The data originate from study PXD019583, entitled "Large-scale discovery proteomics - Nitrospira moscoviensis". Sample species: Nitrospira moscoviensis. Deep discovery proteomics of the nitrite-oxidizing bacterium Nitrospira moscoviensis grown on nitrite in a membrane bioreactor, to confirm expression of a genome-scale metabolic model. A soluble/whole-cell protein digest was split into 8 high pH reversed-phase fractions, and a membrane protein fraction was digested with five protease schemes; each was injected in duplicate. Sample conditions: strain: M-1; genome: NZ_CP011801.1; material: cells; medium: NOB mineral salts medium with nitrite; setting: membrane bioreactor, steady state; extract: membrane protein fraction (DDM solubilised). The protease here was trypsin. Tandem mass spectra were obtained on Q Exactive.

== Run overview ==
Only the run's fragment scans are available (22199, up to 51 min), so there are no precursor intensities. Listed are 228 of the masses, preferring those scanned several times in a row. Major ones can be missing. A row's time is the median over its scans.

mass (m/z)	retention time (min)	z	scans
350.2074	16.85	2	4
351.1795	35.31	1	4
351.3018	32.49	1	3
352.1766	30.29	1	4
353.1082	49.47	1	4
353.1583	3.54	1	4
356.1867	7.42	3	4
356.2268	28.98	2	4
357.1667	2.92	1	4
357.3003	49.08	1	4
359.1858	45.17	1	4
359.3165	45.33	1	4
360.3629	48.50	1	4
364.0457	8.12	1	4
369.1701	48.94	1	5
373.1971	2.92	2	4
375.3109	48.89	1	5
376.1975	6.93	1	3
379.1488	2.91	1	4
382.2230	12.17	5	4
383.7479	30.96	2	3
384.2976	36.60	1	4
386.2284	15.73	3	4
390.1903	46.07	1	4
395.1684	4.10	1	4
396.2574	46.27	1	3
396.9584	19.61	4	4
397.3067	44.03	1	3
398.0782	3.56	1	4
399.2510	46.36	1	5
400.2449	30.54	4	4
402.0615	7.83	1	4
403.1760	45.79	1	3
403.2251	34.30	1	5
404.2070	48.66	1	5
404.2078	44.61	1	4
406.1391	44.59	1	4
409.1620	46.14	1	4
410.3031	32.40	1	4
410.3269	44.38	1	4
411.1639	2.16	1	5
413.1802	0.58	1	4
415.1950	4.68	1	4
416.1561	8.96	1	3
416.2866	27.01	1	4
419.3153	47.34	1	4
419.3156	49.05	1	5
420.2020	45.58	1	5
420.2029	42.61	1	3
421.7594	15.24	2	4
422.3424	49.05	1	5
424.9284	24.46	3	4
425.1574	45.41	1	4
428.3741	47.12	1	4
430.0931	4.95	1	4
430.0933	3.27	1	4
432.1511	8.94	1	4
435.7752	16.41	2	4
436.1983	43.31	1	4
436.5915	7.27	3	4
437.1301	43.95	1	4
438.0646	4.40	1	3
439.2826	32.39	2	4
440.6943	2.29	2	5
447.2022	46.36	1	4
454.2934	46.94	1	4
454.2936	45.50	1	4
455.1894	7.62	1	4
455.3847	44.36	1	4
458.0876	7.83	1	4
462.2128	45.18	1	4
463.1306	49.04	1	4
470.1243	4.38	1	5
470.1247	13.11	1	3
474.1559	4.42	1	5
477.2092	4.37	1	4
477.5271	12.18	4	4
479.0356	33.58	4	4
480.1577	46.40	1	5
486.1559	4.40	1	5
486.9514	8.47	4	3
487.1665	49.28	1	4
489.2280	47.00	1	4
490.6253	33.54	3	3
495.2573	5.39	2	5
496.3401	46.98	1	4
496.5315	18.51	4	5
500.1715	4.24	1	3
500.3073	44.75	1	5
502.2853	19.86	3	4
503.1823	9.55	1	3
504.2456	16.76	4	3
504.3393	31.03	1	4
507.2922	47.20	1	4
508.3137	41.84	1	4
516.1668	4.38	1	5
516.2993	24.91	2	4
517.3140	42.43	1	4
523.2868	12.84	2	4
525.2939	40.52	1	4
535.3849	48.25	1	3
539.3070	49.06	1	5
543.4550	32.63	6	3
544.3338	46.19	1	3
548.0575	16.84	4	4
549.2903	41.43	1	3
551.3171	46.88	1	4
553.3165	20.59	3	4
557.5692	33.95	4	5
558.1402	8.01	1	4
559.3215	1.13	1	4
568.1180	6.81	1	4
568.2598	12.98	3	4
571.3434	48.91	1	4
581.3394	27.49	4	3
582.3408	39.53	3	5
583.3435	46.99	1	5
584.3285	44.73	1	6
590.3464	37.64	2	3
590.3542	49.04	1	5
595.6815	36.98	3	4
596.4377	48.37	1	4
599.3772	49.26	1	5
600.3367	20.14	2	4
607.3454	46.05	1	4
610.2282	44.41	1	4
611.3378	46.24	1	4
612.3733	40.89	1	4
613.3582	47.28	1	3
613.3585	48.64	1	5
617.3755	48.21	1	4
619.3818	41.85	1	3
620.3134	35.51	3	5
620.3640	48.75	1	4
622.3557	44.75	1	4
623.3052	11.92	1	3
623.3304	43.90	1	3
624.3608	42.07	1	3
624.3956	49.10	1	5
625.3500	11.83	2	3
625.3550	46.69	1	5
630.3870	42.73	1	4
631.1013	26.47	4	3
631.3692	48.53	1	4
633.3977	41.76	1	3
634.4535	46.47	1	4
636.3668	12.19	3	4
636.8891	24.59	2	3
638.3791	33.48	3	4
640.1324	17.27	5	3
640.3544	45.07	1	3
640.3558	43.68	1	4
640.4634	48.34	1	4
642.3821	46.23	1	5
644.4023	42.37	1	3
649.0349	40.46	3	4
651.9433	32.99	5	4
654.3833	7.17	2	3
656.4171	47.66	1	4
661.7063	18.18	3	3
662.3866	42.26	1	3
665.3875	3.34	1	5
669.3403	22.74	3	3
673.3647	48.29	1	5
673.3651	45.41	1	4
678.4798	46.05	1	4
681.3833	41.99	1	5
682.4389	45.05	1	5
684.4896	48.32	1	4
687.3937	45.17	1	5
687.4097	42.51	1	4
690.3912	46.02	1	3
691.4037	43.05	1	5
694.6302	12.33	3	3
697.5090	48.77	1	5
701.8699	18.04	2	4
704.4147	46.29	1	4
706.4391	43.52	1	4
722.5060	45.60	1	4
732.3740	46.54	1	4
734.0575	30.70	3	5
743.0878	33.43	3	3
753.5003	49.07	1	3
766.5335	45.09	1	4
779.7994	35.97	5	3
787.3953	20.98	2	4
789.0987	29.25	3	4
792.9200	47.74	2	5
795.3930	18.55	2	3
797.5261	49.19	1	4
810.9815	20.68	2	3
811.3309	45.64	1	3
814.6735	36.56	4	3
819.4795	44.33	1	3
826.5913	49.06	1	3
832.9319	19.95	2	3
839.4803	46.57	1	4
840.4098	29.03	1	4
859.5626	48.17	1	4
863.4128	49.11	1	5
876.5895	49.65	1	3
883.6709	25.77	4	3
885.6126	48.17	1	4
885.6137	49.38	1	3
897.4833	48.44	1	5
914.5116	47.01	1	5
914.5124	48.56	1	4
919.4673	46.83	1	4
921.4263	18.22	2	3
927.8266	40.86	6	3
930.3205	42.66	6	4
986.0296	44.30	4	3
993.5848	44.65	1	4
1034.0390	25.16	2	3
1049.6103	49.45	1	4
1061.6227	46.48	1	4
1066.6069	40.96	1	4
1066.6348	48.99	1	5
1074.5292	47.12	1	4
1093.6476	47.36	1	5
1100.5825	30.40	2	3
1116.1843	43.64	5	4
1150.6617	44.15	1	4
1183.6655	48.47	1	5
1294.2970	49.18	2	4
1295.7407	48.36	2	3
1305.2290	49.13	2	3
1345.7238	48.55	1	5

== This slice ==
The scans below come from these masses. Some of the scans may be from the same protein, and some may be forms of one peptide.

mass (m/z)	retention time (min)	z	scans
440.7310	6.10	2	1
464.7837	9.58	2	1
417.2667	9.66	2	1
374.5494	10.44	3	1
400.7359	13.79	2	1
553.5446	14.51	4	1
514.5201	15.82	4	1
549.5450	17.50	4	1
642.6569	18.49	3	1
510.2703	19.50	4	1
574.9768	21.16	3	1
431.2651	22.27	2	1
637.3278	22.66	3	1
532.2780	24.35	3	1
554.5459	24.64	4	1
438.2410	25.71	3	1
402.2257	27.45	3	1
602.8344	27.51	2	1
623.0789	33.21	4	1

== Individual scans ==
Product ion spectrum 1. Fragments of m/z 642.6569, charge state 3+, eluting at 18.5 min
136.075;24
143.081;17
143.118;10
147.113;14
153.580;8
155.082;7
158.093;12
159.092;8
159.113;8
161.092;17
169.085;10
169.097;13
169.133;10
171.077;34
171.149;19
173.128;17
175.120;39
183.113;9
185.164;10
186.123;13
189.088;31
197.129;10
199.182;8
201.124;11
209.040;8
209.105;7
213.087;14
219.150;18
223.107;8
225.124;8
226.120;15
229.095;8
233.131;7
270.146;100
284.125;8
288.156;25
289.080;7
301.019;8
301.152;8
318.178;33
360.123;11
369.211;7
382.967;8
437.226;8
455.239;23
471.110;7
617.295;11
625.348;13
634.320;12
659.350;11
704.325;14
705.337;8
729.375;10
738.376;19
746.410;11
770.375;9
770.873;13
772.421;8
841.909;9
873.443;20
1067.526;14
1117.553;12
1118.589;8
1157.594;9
Ion assignments: 147.113 y1 +K, 318.178 y3 +NG, 455.239 y4 +H, 625.348 y6 +AV, 772.421 y7 +F, 873.443 y8 +T, 437.226 y8++, 1067.526 y10 +GH, 770.375 y14++, 189.088 b2 +ST, 288.156 b3 +V, 186.123 y2-H2O, 301.152 y3-NH3, 738.376 y14-CH4SO++, 171.077 b2-H2O, 270.146 b3-H2O, 369.211 b4-H2O, 161.092 a2, 360.123 internal-PDM(+15.99), 770.873 y14++ M+1
Leading candidate: STVVPDM(+15.99)IGHTFAVHNGK [99%]

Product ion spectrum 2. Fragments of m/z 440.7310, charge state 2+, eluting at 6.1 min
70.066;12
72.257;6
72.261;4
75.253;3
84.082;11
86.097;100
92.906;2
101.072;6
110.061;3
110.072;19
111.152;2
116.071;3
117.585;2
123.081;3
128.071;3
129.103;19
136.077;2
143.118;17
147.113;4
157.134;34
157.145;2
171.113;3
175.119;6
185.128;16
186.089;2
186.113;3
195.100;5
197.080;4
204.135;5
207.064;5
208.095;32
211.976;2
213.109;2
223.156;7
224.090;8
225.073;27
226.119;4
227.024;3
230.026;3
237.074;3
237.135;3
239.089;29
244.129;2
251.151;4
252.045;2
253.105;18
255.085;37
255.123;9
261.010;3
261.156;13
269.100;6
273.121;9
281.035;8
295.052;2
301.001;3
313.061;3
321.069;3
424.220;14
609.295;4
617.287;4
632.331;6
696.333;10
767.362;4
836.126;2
Ion assignments: 147.113 y1 +K, 204.135 y2 +G, 261.156 y3 +G, 424.220 y4 +Y, 609.295 y6 +GQ, 696.333 y7 +S, 767.362 y8 +A, 185.128 b2 +LA, 129.103 y1-H2O, 244.129 y3-NH3, 157.134 a2, 273.121 internal-SGQ, 84.082 imm. K-NH3, 86.097 imm. L/I, 101.072 imm. Q, 136.077 imm. Y
Leading candidate: LASGQYGGK [99%]

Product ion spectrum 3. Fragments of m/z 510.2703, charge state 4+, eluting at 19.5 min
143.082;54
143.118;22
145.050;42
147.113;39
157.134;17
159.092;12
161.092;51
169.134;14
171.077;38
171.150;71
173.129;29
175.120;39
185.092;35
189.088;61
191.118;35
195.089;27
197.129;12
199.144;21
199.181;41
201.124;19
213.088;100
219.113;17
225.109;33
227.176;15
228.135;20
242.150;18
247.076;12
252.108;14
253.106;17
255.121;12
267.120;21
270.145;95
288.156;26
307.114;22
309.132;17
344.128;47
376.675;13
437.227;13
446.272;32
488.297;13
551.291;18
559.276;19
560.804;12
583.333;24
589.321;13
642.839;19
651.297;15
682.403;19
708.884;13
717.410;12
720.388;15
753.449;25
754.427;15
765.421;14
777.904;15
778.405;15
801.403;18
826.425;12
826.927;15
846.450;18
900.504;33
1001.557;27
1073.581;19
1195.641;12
Compared with scan 1, the neutral mass is about 112.10 Da heavier. Recurring here: scan 1's b2, b3 and y1. Shifted by that mass, divided by the ion's charge: scan 1's y14++ to 826.425 (y15++ here).
Ion assignments: 147.113 y1 +K, 446.272 y4 +NGK, 583.333 y5 +H, 682.403 y6 +V, 228.135 y6+++, 753.449 y7 +A, 900.504 y8 +F, 1001.557 y9 +T, 1195.641 y11 +GH, 720.388 y13++ +MI, 777.904 y14++ +D, 826.425 y15++ +P, 551.291 y15+++, 189.088 b2 +ST, 288.156 b3 +V, 560.804 y10-H2O++, 589.321 y11-H2O++, 171.077 b2-H2O, 270.145 b3-H2O, 161.092 a2, 309.132 internal-HNG, 344.128 internal-PDM, 437.227 internal-HNGK, 651.297 internal-PDMIGH, 778.405 y14++ M+1, 826.927 y15++ M+1
Leading candidate: STVVPDMIGHTFAVHNGKK [99%]

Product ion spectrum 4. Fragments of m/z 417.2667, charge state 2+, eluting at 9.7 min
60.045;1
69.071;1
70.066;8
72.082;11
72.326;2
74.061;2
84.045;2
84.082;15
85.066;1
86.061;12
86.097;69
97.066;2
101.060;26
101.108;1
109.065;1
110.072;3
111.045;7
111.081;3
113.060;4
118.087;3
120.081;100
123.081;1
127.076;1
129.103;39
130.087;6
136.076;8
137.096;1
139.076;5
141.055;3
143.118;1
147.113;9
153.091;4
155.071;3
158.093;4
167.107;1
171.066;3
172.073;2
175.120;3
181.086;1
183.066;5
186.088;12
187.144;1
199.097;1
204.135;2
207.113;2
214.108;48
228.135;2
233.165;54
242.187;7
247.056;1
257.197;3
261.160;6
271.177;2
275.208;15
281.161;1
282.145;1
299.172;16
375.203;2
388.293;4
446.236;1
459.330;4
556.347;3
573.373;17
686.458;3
Ion assignments: 147.113 y1 +K, 275.208 y2 +K, 388.293 y3 +L, 459.330 y4 +A, 573.373 y5 +N, 686.458 y6 +I, 261.160 b2 +FI, 375.203 b3 +N, 446.236 b4 +A, 129.103 y1-H2O, 130.087 y1-NH3, 257.197 y2-H2O, 556.347 y5-NH3, 233.165 a2, 158.093 internal-NA-CO, 186.088 internal-NA, 228.135 internal-IN, 242.187 internal-LK, 299.172 internal-INA, 84.082 imm. K-NH3, 86.097 imm. L/I, 101.108 imm. K, 120.081 imm. F
Leading candidate: FINALKK [99%]

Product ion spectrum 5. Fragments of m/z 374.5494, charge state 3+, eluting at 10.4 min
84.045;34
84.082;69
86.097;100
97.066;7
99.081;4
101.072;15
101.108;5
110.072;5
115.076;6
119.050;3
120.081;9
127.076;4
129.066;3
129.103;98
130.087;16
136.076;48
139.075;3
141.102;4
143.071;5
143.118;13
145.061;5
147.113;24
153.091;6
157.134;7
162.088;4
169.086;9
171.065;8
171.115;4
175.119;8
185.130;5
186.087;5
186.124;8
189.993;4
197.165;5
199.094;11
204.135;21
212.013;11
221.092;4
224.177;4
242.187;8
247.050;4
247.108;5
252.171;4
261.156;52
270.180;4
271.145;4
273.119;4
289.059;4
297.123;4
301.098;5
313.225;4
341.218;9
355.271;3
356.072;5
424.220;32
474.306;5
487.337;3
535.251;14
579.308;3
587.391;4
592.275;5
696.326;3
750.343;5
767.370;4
Relative to scan 2, this peptide measures about 241.18 Da heavier. Recurring here: scan 2's y1, y2, y3, y4, y7 and y8.
Ion assignments: 147.113 y1 +K, 204.135 y2 +G, 261.156 y3 +G, 424.220 y4 +Y, 696.326 y7 +SGQ, 767.370 y8 +A, 242.187 b2 +IK, 355.271 b3 +L, 129.103 y1-H2O, 130.087 y1-NH3, 186.124 y2-H2O, 535.251 y5-NH3, 592.275 y6-NH3, 750.343 y8-NH3, 224.177 b2-H2O, 145.061 internal-SG, 157.134 internal-LA-CO, 185.130 internal-LA, 186.087 internal-GQ, 221.092 internal-YG, 273.119 internal-SGQ, 313.225 internal-KLA, 84.045 imm. Q-NH3, 84.082 imm. K-NH3, 86.097 imm. L/I, 101.072 imm. Q, 101.108 imm. K, 136.076 imm. Y
Leading candidate: IKLASGQYGGK [99%]

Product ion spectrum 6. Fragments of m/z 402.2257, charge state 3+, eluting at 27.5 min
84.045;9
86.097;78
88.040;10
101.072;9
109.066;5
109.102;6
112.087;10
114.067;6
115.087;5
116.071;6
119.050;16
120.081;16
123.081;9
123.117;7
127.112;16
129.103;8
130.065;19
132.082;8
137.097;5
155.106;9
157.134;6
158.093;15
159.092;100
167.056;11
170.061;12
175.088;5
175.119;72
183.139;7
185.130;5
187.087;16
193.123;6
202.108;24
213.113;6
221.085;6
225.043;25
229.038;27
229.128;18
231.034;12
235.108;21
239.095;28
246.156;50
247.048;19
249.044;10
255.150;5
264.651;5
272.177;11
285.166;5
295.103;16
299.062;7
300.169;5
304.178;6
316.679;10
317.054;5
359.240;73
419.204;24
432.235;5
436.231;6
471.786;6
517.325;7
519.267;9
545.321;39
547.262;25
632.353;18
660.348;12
Ion assignments: 175.119 y1 +R, 246.156 y2 +A, 359.240 y3 +I, 545.321 y4 +W, 471.786 y7++ +RQL, 419.204 b3 +DFR, 547.262 b4 +Q, 660.348 b5 +L, 158.093 y1-NH3, 229.128 y2-NH3, 264.651 y4-NH3++, 88.040 a1, 235.108 a2, 519.267 a4, 632.353 a5, 157.134 internal-IA-CO, 185.130 internal-IA, 272.177 internal-LW-CO, 285.166 internal-RQ, 300.169 internal-LW, 304.178 internal-FR, 432.235 internal-FRQ, 84.045 imm. Q-NH3, 86.097 imm. L/I, 101.072 imm. Q, 112.087 imm. R-NH3, 120.081 imm. F, 159.092 imm. W
Leading candidate: DFRQLWIAR [99%]

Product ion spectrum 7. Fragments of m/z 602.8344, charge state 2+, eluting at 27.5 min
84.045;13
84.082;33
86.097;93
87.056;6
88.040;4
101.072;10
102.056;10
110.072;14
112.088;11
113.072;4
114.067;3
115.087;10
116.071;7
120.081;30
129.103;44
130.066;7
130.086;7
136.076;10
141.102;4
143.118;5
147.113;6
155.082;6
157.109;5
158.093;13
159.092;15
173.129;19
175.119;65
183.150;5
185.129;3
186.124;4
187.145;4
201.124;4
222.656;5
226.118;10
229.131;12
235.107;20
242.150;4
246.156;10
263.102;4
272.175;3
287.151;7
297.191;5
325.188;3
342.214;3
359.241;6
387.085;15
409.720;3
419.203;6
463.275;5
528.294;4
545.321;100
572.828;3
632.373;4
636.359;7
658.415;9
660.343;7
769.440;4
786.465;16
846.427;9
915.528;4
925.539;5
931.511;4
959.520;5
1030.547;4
Same neutral mass as scan 6, at another charge and at about the same time. Recurring here: that scan's b3, b5, y1, y2, y3 and y4.
Ion assignments: 175.119 y1 +R, 246.156 y2 +A, 359.241 y3 +I, 545.321 y4 +W, 786.465 y6 +QL, 263.102 b2 +DF, 419.203 b3 +R, 660.343 b5 +QL, 846.427 b6 +W, 959.520 b7 +I, 1030.547 b8 +A, 157.109 y1-H2O, 158.093 y1-NH3, 229.131 y2-NH3, 342.214 y3-NH3, 528.294 y4-NH3, 769.440 y6-NH3, 925.539 y7-NH3, 463.275 y7-NH3++, 88.040 a1, 235.107 a2, 931.511 a7, 185.129 internal-IA, 242.150 internal-QL, 84.045 imm. Q-NH3, 86.097 imm. L/I, 101.072 imm. Q, 112.088 imm. R-NH3, 120.081 imm. F, 159.092 imm. W
Leading candidate: DFRQLWIAR [99%]

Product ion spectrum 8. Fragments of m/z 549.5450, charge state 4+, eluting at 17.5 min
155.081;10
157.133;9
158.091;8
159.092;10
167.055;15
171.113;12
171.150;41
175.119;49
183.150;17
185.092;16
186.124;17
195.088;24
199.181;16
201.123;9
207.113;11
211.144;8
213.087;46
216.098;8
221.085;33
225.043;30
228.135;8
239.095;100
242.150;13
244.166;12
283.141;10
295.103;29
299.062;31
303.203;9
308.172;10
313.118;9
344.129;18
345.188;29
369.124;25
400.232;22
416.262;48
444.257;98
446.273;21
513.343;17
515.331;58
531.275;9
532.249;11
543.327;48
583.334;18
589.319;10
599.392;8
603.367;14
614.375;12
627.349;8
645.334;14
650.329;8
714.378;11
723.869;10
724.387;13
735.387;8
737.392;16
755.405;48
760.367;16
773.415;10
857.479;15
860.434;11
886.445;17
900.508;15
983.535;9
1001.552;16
Ion assignments: 446.273 y4, 583.334 y5 +H, 228.135 y6+++ +V, 900.508 y8 +FA, 1001.552 y9 +T, 345.188 b3 +RST, 444.257 b4 +V, 543.327 b5 +V, 755.405 b7 +PD, 886.445 b8 +M, 983.535 y9-H2O, 589.319 y11-H2O++, 737.392 b7-H2O, 416.262 a4, 515.331 a5, 308.172 internal-IGH, 344.129 internal-PDM
Leading candidate: RSTVVPDMIGHTFAVHNGKK selected as M+1 [99%]

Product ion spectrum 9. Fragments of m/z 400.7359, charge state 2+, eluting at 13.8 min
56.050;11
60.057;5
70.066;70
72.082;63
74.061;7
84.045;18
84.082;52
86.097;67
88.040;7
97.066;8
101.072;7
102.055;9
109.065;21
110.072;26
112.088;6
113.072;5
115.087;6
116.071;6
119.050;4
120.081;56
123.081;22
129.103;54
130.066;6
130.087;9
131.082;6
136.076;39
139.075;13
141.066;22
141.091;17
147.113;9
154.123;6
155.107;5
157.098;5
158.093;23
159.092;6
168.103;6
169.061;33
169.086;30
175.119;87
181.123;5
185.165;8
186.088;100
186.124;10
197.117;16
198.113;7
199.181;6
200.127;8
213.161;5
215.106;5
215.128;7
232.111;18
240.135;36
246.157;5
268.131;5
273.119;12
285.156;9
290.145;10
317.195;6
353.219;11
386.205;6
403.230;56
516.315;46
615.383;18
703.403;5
Ion assignments: 175.119 y1 +R, 290.145 y2 +D, 403.230 y3 +L, 516.315 y4 +L, 615.383 y5 +V, 186.088 b2 +AN, 285.156 b3 +V, 273.119 y2-NH3, 386.205 y3-NH3, 169.061 b2-NH3, 268.131 b3-NH3, 158.093 a2, 185.165 internal-VL-CO, 213.161 internal-VL, 72.082 imm. V, 86.097 imm. L/I, 88.040 imm. D, 112.088 imm. R-NH3
Leading candidate: ANVLLDR [99%]

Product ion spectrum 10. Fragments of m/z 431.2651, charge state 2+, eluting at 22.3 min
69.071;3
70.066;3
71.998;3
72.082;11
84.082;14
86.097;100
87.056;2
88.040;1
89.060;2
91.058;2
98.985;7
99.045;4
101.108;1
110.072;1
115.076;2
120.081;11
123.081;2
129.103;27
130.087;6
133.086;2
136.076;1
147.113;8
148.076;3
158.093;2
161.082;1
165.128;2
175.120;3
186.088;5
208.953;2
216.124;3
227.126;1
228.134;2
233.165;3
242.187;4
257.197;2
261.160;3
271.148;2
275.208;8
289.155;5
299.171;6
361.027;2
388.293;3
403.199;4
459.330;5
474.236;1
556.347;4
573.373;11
Relative to scan 4, the neutral mass is about 28.00 Da heavier. The peaks in common include scan 4's y1, y2, y3, y4 and y5. Shifted by that mass: scan 4's b2 to 289.155, b3 to 403.199, b4 to 474.236.
Ion assignments: 147.113 y1 +K, 275.208 y2 +K, 388.293 y3 +L, 459.330 y4 +A, 573.373 y5 +N, 289.155 b2 +(+27.99)-FI, 403.199 b3 +N, 474.236 b4 +A, 129.103 y1-H2O, 130.087 y1-NH3, 257.197 y2-H2O, 556.347 y5-NH3, 271.148 b2-H2O, 148.076 a1, 261.160 a2, 158.093 internal-NA-CO, 186.088 internal-NA, 228.134 internal-IN, 242.187 internal-LK, 299.171 internal-INA, 84.082 imm. K-NH3, 86.097 imm. L/I, 87.056 imm. N, 101.108 imm. K, 120.081 imm. F
Leading candidate: (+27.99)-FINALKK [85%] / something unlisted [15%]

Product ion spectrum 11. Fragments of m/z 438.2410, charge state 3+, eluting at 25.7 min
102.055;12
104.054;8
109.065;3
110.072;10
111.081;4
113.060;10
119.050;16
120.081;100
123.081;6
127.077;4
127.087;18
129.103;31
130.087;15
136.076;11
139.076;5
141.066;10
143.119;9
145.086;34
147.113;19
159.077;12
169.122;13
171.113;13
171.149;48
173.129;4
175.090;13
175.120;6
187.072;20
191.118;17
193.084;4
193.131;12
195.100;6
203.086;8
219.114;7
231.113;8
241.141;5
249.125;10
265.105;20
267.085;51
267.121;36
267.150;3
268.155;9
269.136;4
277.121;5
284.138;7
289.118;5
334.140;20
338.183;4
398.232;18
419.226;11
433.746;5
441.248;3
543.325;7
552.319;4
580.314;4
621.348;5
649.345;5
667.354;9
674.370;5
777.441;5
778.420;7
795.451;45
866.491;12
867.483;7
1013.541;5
Ion assignments: 147.113 y1 +K, 441.248 y3 +FF, 795.451 y6 +PTR, 398.232 y6++, 866.491 y7 +A, 433.746 y7++, 1013.541 y8 +F, 171.113 b2 +LG, 129.103 y1-H2O, 130.087 y1-NH3, 580.314 y4-NH3, 777.441 y6-H2O, 778.420 y6-NH3, 143.119 a2, 334.140 internal-GEF, 649.345 internal-PTRFF, 102.055 imm. E, 120.081 imm. F
Leading candidate: LGEFAPTRFFK [99%]

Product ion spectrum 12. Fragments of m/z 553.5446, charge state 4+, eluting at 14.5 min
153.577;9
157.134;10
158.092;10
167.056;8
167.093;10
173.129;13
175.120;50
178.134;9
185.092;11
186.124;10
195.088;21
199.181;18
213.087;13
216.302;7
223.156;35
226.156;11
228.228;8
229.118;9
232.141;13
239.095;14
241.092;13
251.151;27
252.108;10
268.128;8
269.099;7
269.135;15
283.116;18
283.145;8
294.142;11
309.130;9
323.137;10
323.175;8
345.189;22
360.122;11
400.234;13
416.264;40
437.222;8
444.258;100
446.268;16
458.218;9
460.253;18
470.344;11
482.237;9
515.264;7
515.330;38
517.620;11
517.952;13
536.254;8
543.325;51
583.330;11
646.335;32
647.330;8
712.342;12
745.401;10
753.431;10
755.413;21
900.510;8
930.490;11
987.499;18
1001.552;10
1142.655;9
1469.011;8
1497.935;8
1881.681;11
Ion assignments: 446.268 y4, 583.330 y5 +H, 753.431 y7 +AV, 900.510 y8 +F, 1001.552 y9 +T, 345.189 b3 +RST, 444.258 b4 +V, 543.325 b5 +V, 755.413 b7 +PD, 416.264 a4, 515.330 a5, 309.130 internal-HNG, 360.122 internal-PDM(+15.99), 437.222 internal-HNGK
Leading candidate: RSTVVPDM(+15.99)IGHTFAVHNGKK selected as M+1 [90%]

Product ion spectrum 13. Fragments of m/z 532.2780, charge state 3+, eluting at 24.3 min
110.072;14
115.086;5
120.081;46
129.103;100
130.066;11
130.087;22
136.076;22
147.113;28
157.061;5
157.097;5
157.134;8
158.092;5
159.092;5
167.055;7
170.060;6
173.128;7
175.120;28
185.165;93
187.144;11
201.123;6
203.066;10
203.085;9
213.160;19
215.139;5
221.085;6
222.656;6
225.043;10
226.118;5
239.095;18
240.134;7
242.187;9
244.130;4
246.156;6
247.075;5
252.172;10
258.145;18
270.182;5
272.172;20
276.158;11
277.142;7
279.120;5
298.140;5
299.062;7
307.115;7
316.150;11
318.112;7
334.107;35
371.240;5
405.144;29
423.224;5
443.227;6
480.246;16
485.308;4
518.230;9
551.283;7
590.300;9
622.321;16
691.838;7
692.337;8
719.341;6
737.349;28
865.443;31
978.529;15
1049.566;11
Ion assignments: 147.113 y1 +K, 276.158 y2 +E, 423.224 y3 +F, 480.246 y4 +G, 551.283 y5 +A, 622.321 y6 +A, 737.349 y7 +D, 865.443 y8 +K, 978.529 y9 +I, 1049.566 y10 +A, 691.838 y13++ +SDM, 213.160 b2 +VL, 129.103 y1-H2O, 130.087 y1-NH3, 258.145 y2-H2O, 719.341 y7-H2O, 185.165 a2, 173.128 internal-LS-CO, 201.123 internal-LS, 203.066 internal-SD, 203.085 internal-MA, 242.187 internal-IK, 244.130 internal-KD, 247.075 internal-DM, 298.140 internal-LSD-H2O, 316.150 internal-LSD, 318.112 internal-DMA, 334.107 internal-SDM, 405.144 internal-SDMA, 120.081 imm. F, 692.337 y13++ M+1
Leading candidate: VLSDMAIKDAAGFEK [99%]

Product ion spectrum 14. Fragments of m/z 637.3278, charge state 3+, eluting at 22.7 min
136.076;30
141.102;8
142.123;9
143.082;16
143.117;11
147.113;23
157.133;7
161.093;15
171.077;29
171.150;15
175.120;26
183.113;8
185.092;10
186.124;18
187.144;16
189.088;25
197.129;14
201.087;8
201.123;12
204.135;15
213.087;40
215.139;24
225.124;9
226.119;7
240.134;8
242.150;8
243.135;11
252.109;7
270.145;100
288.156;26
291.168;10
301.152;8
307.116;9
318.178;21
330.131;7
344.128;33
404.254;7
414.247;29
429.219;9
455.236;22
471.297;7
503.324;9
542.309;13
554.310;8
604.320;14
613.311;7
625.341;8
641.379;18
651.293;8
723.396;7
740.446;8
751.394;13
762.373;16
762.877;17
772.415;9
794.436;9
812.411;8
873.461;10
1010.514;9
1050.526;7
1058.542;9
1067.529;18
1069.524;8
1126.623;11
Against scan 1, the neutral mass is about 15.99 Da lighter. Recurring here: that scan's b3, y1, y3, y4, y6, y7, y8 and y10. Moved by the same mass, divided by the ion's charge: that scan's y14++ to 762.373.
Ion assignments: 147.113 y1 +K, 204.135 y2 +G, 318.178 y3 +N, 455.236 y4 +H, 554.310 y5 +V, 625.341 y6 +A, 772.415 y7 +F, 873.461 y8 +T, 1010.514 y9 +H, 1067.529 y10 +G, 762.373 y14++, 189.088 b2 +ST, 288.156 b3 +V, 186.124 y2-H2O, 301.152 y3-NH3, 1050.526 y10-NH3, 171.077 b2-H2O, 270.145 b3-H2O, 161.093 a2, 344.128 internal-PDM, 651.293 internal-PDMIGH, 762.877 y14++ M+1
Leading candidate: STVVPDMIGHTFAVHNGK [99%]
Another precursor seems to contribute: LTAEEIKTGDIVVQPAAR (3+), giving 175.120 y1, 215.139 b2, 414.247 y4, 542.309 y5, 641.379 y6, 740.446 y7, 1058.542 b10, 1126.623 y11

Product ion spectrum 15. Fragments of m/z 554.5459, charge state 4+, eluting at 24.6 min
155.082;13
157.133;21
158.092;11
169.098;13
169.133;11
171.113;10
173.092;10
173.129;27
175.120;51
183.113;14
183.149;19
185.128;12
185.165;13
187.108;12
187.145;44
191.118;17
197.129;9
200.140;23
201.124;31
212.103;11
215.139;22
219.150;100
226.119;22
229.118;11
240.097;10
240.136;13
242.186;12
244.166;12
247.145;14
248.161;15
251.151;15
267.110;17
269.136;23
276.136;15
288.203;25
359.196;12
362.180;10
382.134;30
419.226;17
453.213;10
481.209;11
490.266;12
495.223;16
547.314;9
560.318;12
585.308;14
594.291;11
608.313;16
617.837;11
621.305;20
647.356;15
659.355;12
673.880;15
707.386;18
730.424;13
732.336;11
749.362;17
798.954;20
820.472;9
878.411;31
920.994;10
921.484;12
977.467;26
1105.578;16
Ion assignments: 248.161 y2 +TK, 490.266 y4 +NQ, 621.305 y5 +M, 749.362 y6 +Q, 878.411 y7 +E, 977.467 y8 +V, 1105.578 y9 +K, 673.880 y11++ +LK, 730.424 y12++ +L, 798.954 y13++ +H, 920.994 y15++ +DE, 647.356 y16+++ +V, 276.136 b3 +GAF, 359.196 y3-NH3, 732.336 y6-NH3, 481.209 internal-VDEH, 495.223 internal-DEHL
Leading candidate: GAFVDEHLLKKVEQMNQTK [99%]

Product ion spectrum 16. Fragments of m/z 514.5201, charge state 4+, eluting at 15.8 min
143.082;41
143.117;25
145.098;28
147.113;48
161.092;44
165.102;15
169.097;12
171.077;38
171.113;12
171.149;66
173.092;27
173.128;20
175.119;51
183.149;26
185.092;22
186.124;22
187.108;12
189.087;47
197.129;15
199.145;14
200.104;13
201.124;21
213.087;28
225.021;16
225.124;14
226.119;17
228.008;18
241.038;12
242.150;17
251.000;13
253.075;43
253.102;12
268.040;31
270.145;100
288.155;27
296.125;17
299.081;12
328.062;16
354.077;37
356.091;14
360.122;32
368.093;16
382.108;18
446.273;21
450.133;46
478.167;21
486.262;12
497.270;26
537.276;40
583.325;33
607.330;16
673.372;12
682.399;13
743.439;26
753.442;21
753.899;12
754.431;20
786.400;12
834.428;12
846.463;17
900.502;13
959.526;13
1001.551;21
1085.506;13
Ion assignments: 147.113 y1 +K, 446.273 y4 +NGK, 583.325 y5 +H, 682.399 y6 +V, 753.442 y7 +A, 900.502 y8 +F, 1001.551 y9 +T, 834.428 y15++, 189.087 b2 +ST, 288.155 b3 +V, 171.077 b2-H2O, 270.145 b3-H2O, 161.092 a2, 360.122 internal-PDM(+15.99)
Leading candidate: STVVPDM(+15.99)IGHTFAVHNGKK selected as M+1 [98%]

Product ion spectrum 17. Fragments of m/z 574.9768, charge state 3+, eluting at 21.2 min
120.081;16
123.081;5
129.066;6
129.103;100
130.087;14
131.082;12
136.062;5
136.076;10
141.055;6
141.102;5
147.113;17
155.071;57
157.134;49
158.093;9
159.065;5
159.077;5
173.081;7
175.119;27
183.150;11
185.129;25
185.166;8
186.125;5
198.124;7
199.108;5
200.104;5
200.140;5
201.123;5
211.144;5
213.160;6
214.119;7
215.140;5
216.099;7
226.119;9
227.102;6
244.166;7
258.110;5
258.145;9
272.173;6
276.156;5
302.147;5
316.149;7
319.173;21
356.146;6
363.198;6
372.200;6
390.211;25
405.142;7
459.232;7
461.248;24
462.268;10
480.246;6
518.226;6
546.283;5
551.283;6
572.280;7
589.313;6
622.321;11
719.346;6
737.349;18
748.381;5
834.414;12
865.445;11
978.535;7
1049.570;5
Against scan 13, the neutral mass is about 128.10 Da heavier. The peaks in common include scan 13's y2, y4, y5, y6, y7, y8, y9 and y10.
Ion assignments: 147.113 y1 +K, 276.156 y2 +E, 480.246 y4 +GF, 551.283 y5 +A, 622.321 y6 +A, 737.349 y7 +D, 865.445 y8 +K, 978.535 y9 +I, 1049.570 y10 +A, 748.381 y14++, 129.103 y1-H2O, 130.087 y1-NH3, 258.145 y2-H2O, 719.346 y7-H2O, 211.144 b2-NH3, 120.081 imm. F
Leading candidate: KVLSDMAIKDAAGFEK [99%]

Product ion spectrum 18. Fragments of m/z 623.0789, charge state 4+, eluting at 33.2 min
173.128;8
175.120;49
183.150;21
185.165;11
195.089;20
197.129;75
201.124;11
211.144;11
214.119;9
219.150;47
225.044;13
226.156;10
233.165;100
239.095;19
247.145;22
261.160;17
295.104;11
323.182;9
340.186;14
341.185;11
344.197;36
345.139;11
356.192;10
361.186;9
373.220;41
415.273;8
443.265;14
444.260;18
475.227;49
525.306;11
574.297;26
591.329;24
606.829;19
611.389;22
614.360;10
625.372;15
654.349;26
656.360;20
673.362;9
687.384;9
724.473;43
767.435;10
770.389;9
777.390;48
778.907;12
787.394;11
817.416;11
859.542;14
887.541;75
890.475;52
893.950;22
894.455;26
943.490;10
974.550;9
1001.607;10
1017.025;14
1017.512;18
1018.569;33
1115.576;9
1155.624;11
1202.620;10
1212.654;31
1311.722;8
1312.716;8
Ion assignments: 175.120 y1 +R, 373.220 y3 +PT, 444.260 y4 +A, 591.329 y5 +F, 777.390 y7 +GE, 890.475 y8 +L, 1018.569 y9 +K, 1155.624 y10 +H, 1212.654 y11 +G, 606.829 y11++, 1311.722 y12 +V, 656.360 y12++, 778.907 y14++ +NM, 893.950 y16++ +TE, 943.490 y17++ +V, 1017.025 y18++ +F, 261.160 b2 +FI, 356.192 y3-NH3, 214.119 y4-NH3++, 574.297 y5-NH3, 770.389 y14-NH3++, 233.165 a2, 173.128 internal-VT-CO, 183.150 internal-IP-CO, 195.089 internal-GH, 197.129 internal-PV, 201.124 internal-VT, 211.144 internal-IP, 219.150 internal-VF-CO, 247.145 internal-VF, 323.182 internal-GHK, 344.197 internal-PVF, 345.139 internal-TEN, 443.265 internal-PVFV, 894.455 y16++ M+1, 1312.716 y12 M+1
Leading candidate: FIPVFVTENMVGHKLGEFAPTR [90%]

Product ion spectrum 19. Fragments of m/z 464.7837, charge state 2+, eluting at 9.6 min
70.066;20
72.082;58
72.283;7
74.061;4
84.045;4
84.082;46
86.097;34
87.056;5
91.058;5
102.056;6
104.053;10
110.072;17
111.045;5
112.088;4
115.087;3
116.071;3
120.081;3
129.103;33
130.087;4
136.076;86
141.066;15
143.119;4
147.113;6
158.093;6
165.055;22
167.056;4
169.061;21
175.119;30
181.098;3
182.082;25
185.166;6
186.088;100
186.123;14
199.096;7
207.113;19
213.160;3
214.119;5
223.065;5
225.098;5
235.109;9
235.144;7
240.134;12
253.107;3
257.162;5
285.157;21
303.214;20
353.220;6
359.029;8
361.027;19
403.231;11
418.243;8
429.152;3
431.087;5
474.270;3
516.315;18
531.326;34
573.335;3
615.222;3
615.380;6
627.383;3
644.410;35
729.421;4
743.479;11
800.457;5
Ion assignments: no assignments
Leading candidate: no confident match

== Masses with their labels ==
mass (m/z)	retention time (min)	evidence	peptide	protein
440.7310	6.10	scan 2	LASGQYGGK	rplT
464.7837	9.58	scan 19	unknown	-
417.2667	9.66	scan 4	FINALKK	rplT
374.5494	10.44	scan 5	IKLASGQYGGK	rplT
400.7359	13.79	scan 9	ANVLLDR	rplT
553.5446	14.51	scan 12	RSTVVPDM(+15.99)IGHTFAVHNGKK selected as M+1	rpsS
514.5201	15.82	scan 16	STVVPDM(+15.99)IGHTFAVHNGKK selected as M+1	rpsS
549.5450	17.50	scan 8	RSTVVPDMIGHTFAVHNGKK selected as M+1	rpsS
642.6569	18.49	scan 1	STVVPDM(+15.99)IGHTFAVHNGK	rpsS
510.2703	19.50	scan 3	STVVPDMIGHTFAVHNGKK	rpsS
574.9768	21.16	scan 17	KVLSDMAIKDAAGFEK	rplT
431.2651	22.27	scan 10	(+27.99)-FINALKK	rplT
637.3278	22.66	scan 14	STVVPDMIGHTFAVHNGK	rpsS
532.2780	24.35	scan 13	VLSDMAIKDAAGFEK	rplT
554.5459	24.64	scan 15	GAFVDEHLLKKVEQMNQTK	rpsS
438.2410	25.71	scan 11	LGEFAPTRFFK	rpsS
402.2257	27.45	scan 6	DFRQLWIAR	rplT
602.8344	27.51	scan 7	DFRQLWIAR	rplT
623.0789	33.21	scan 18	FIPVFVTENMVGHKLGEFAPTR	rpsS

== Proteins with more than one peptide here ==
- Scans 1, 3, 8, 11, 12, 14, 15, 16 and 18: 6 peptides of Small ribosomal subunit protein uS19 (rpsS, A0A0K2G9L0). These scans cover residues 8-26 and 37-81 of its 95 residues.
- Scans 2, 4, 5, 6, 7, 9, 10, 13 and 17: 7 peptides of Large ribosomal subunit protein bL20 (rplT, A0A0K2G7B9). These scans cover residues 18-28, 56-64 and 79-108 of its 122 residues.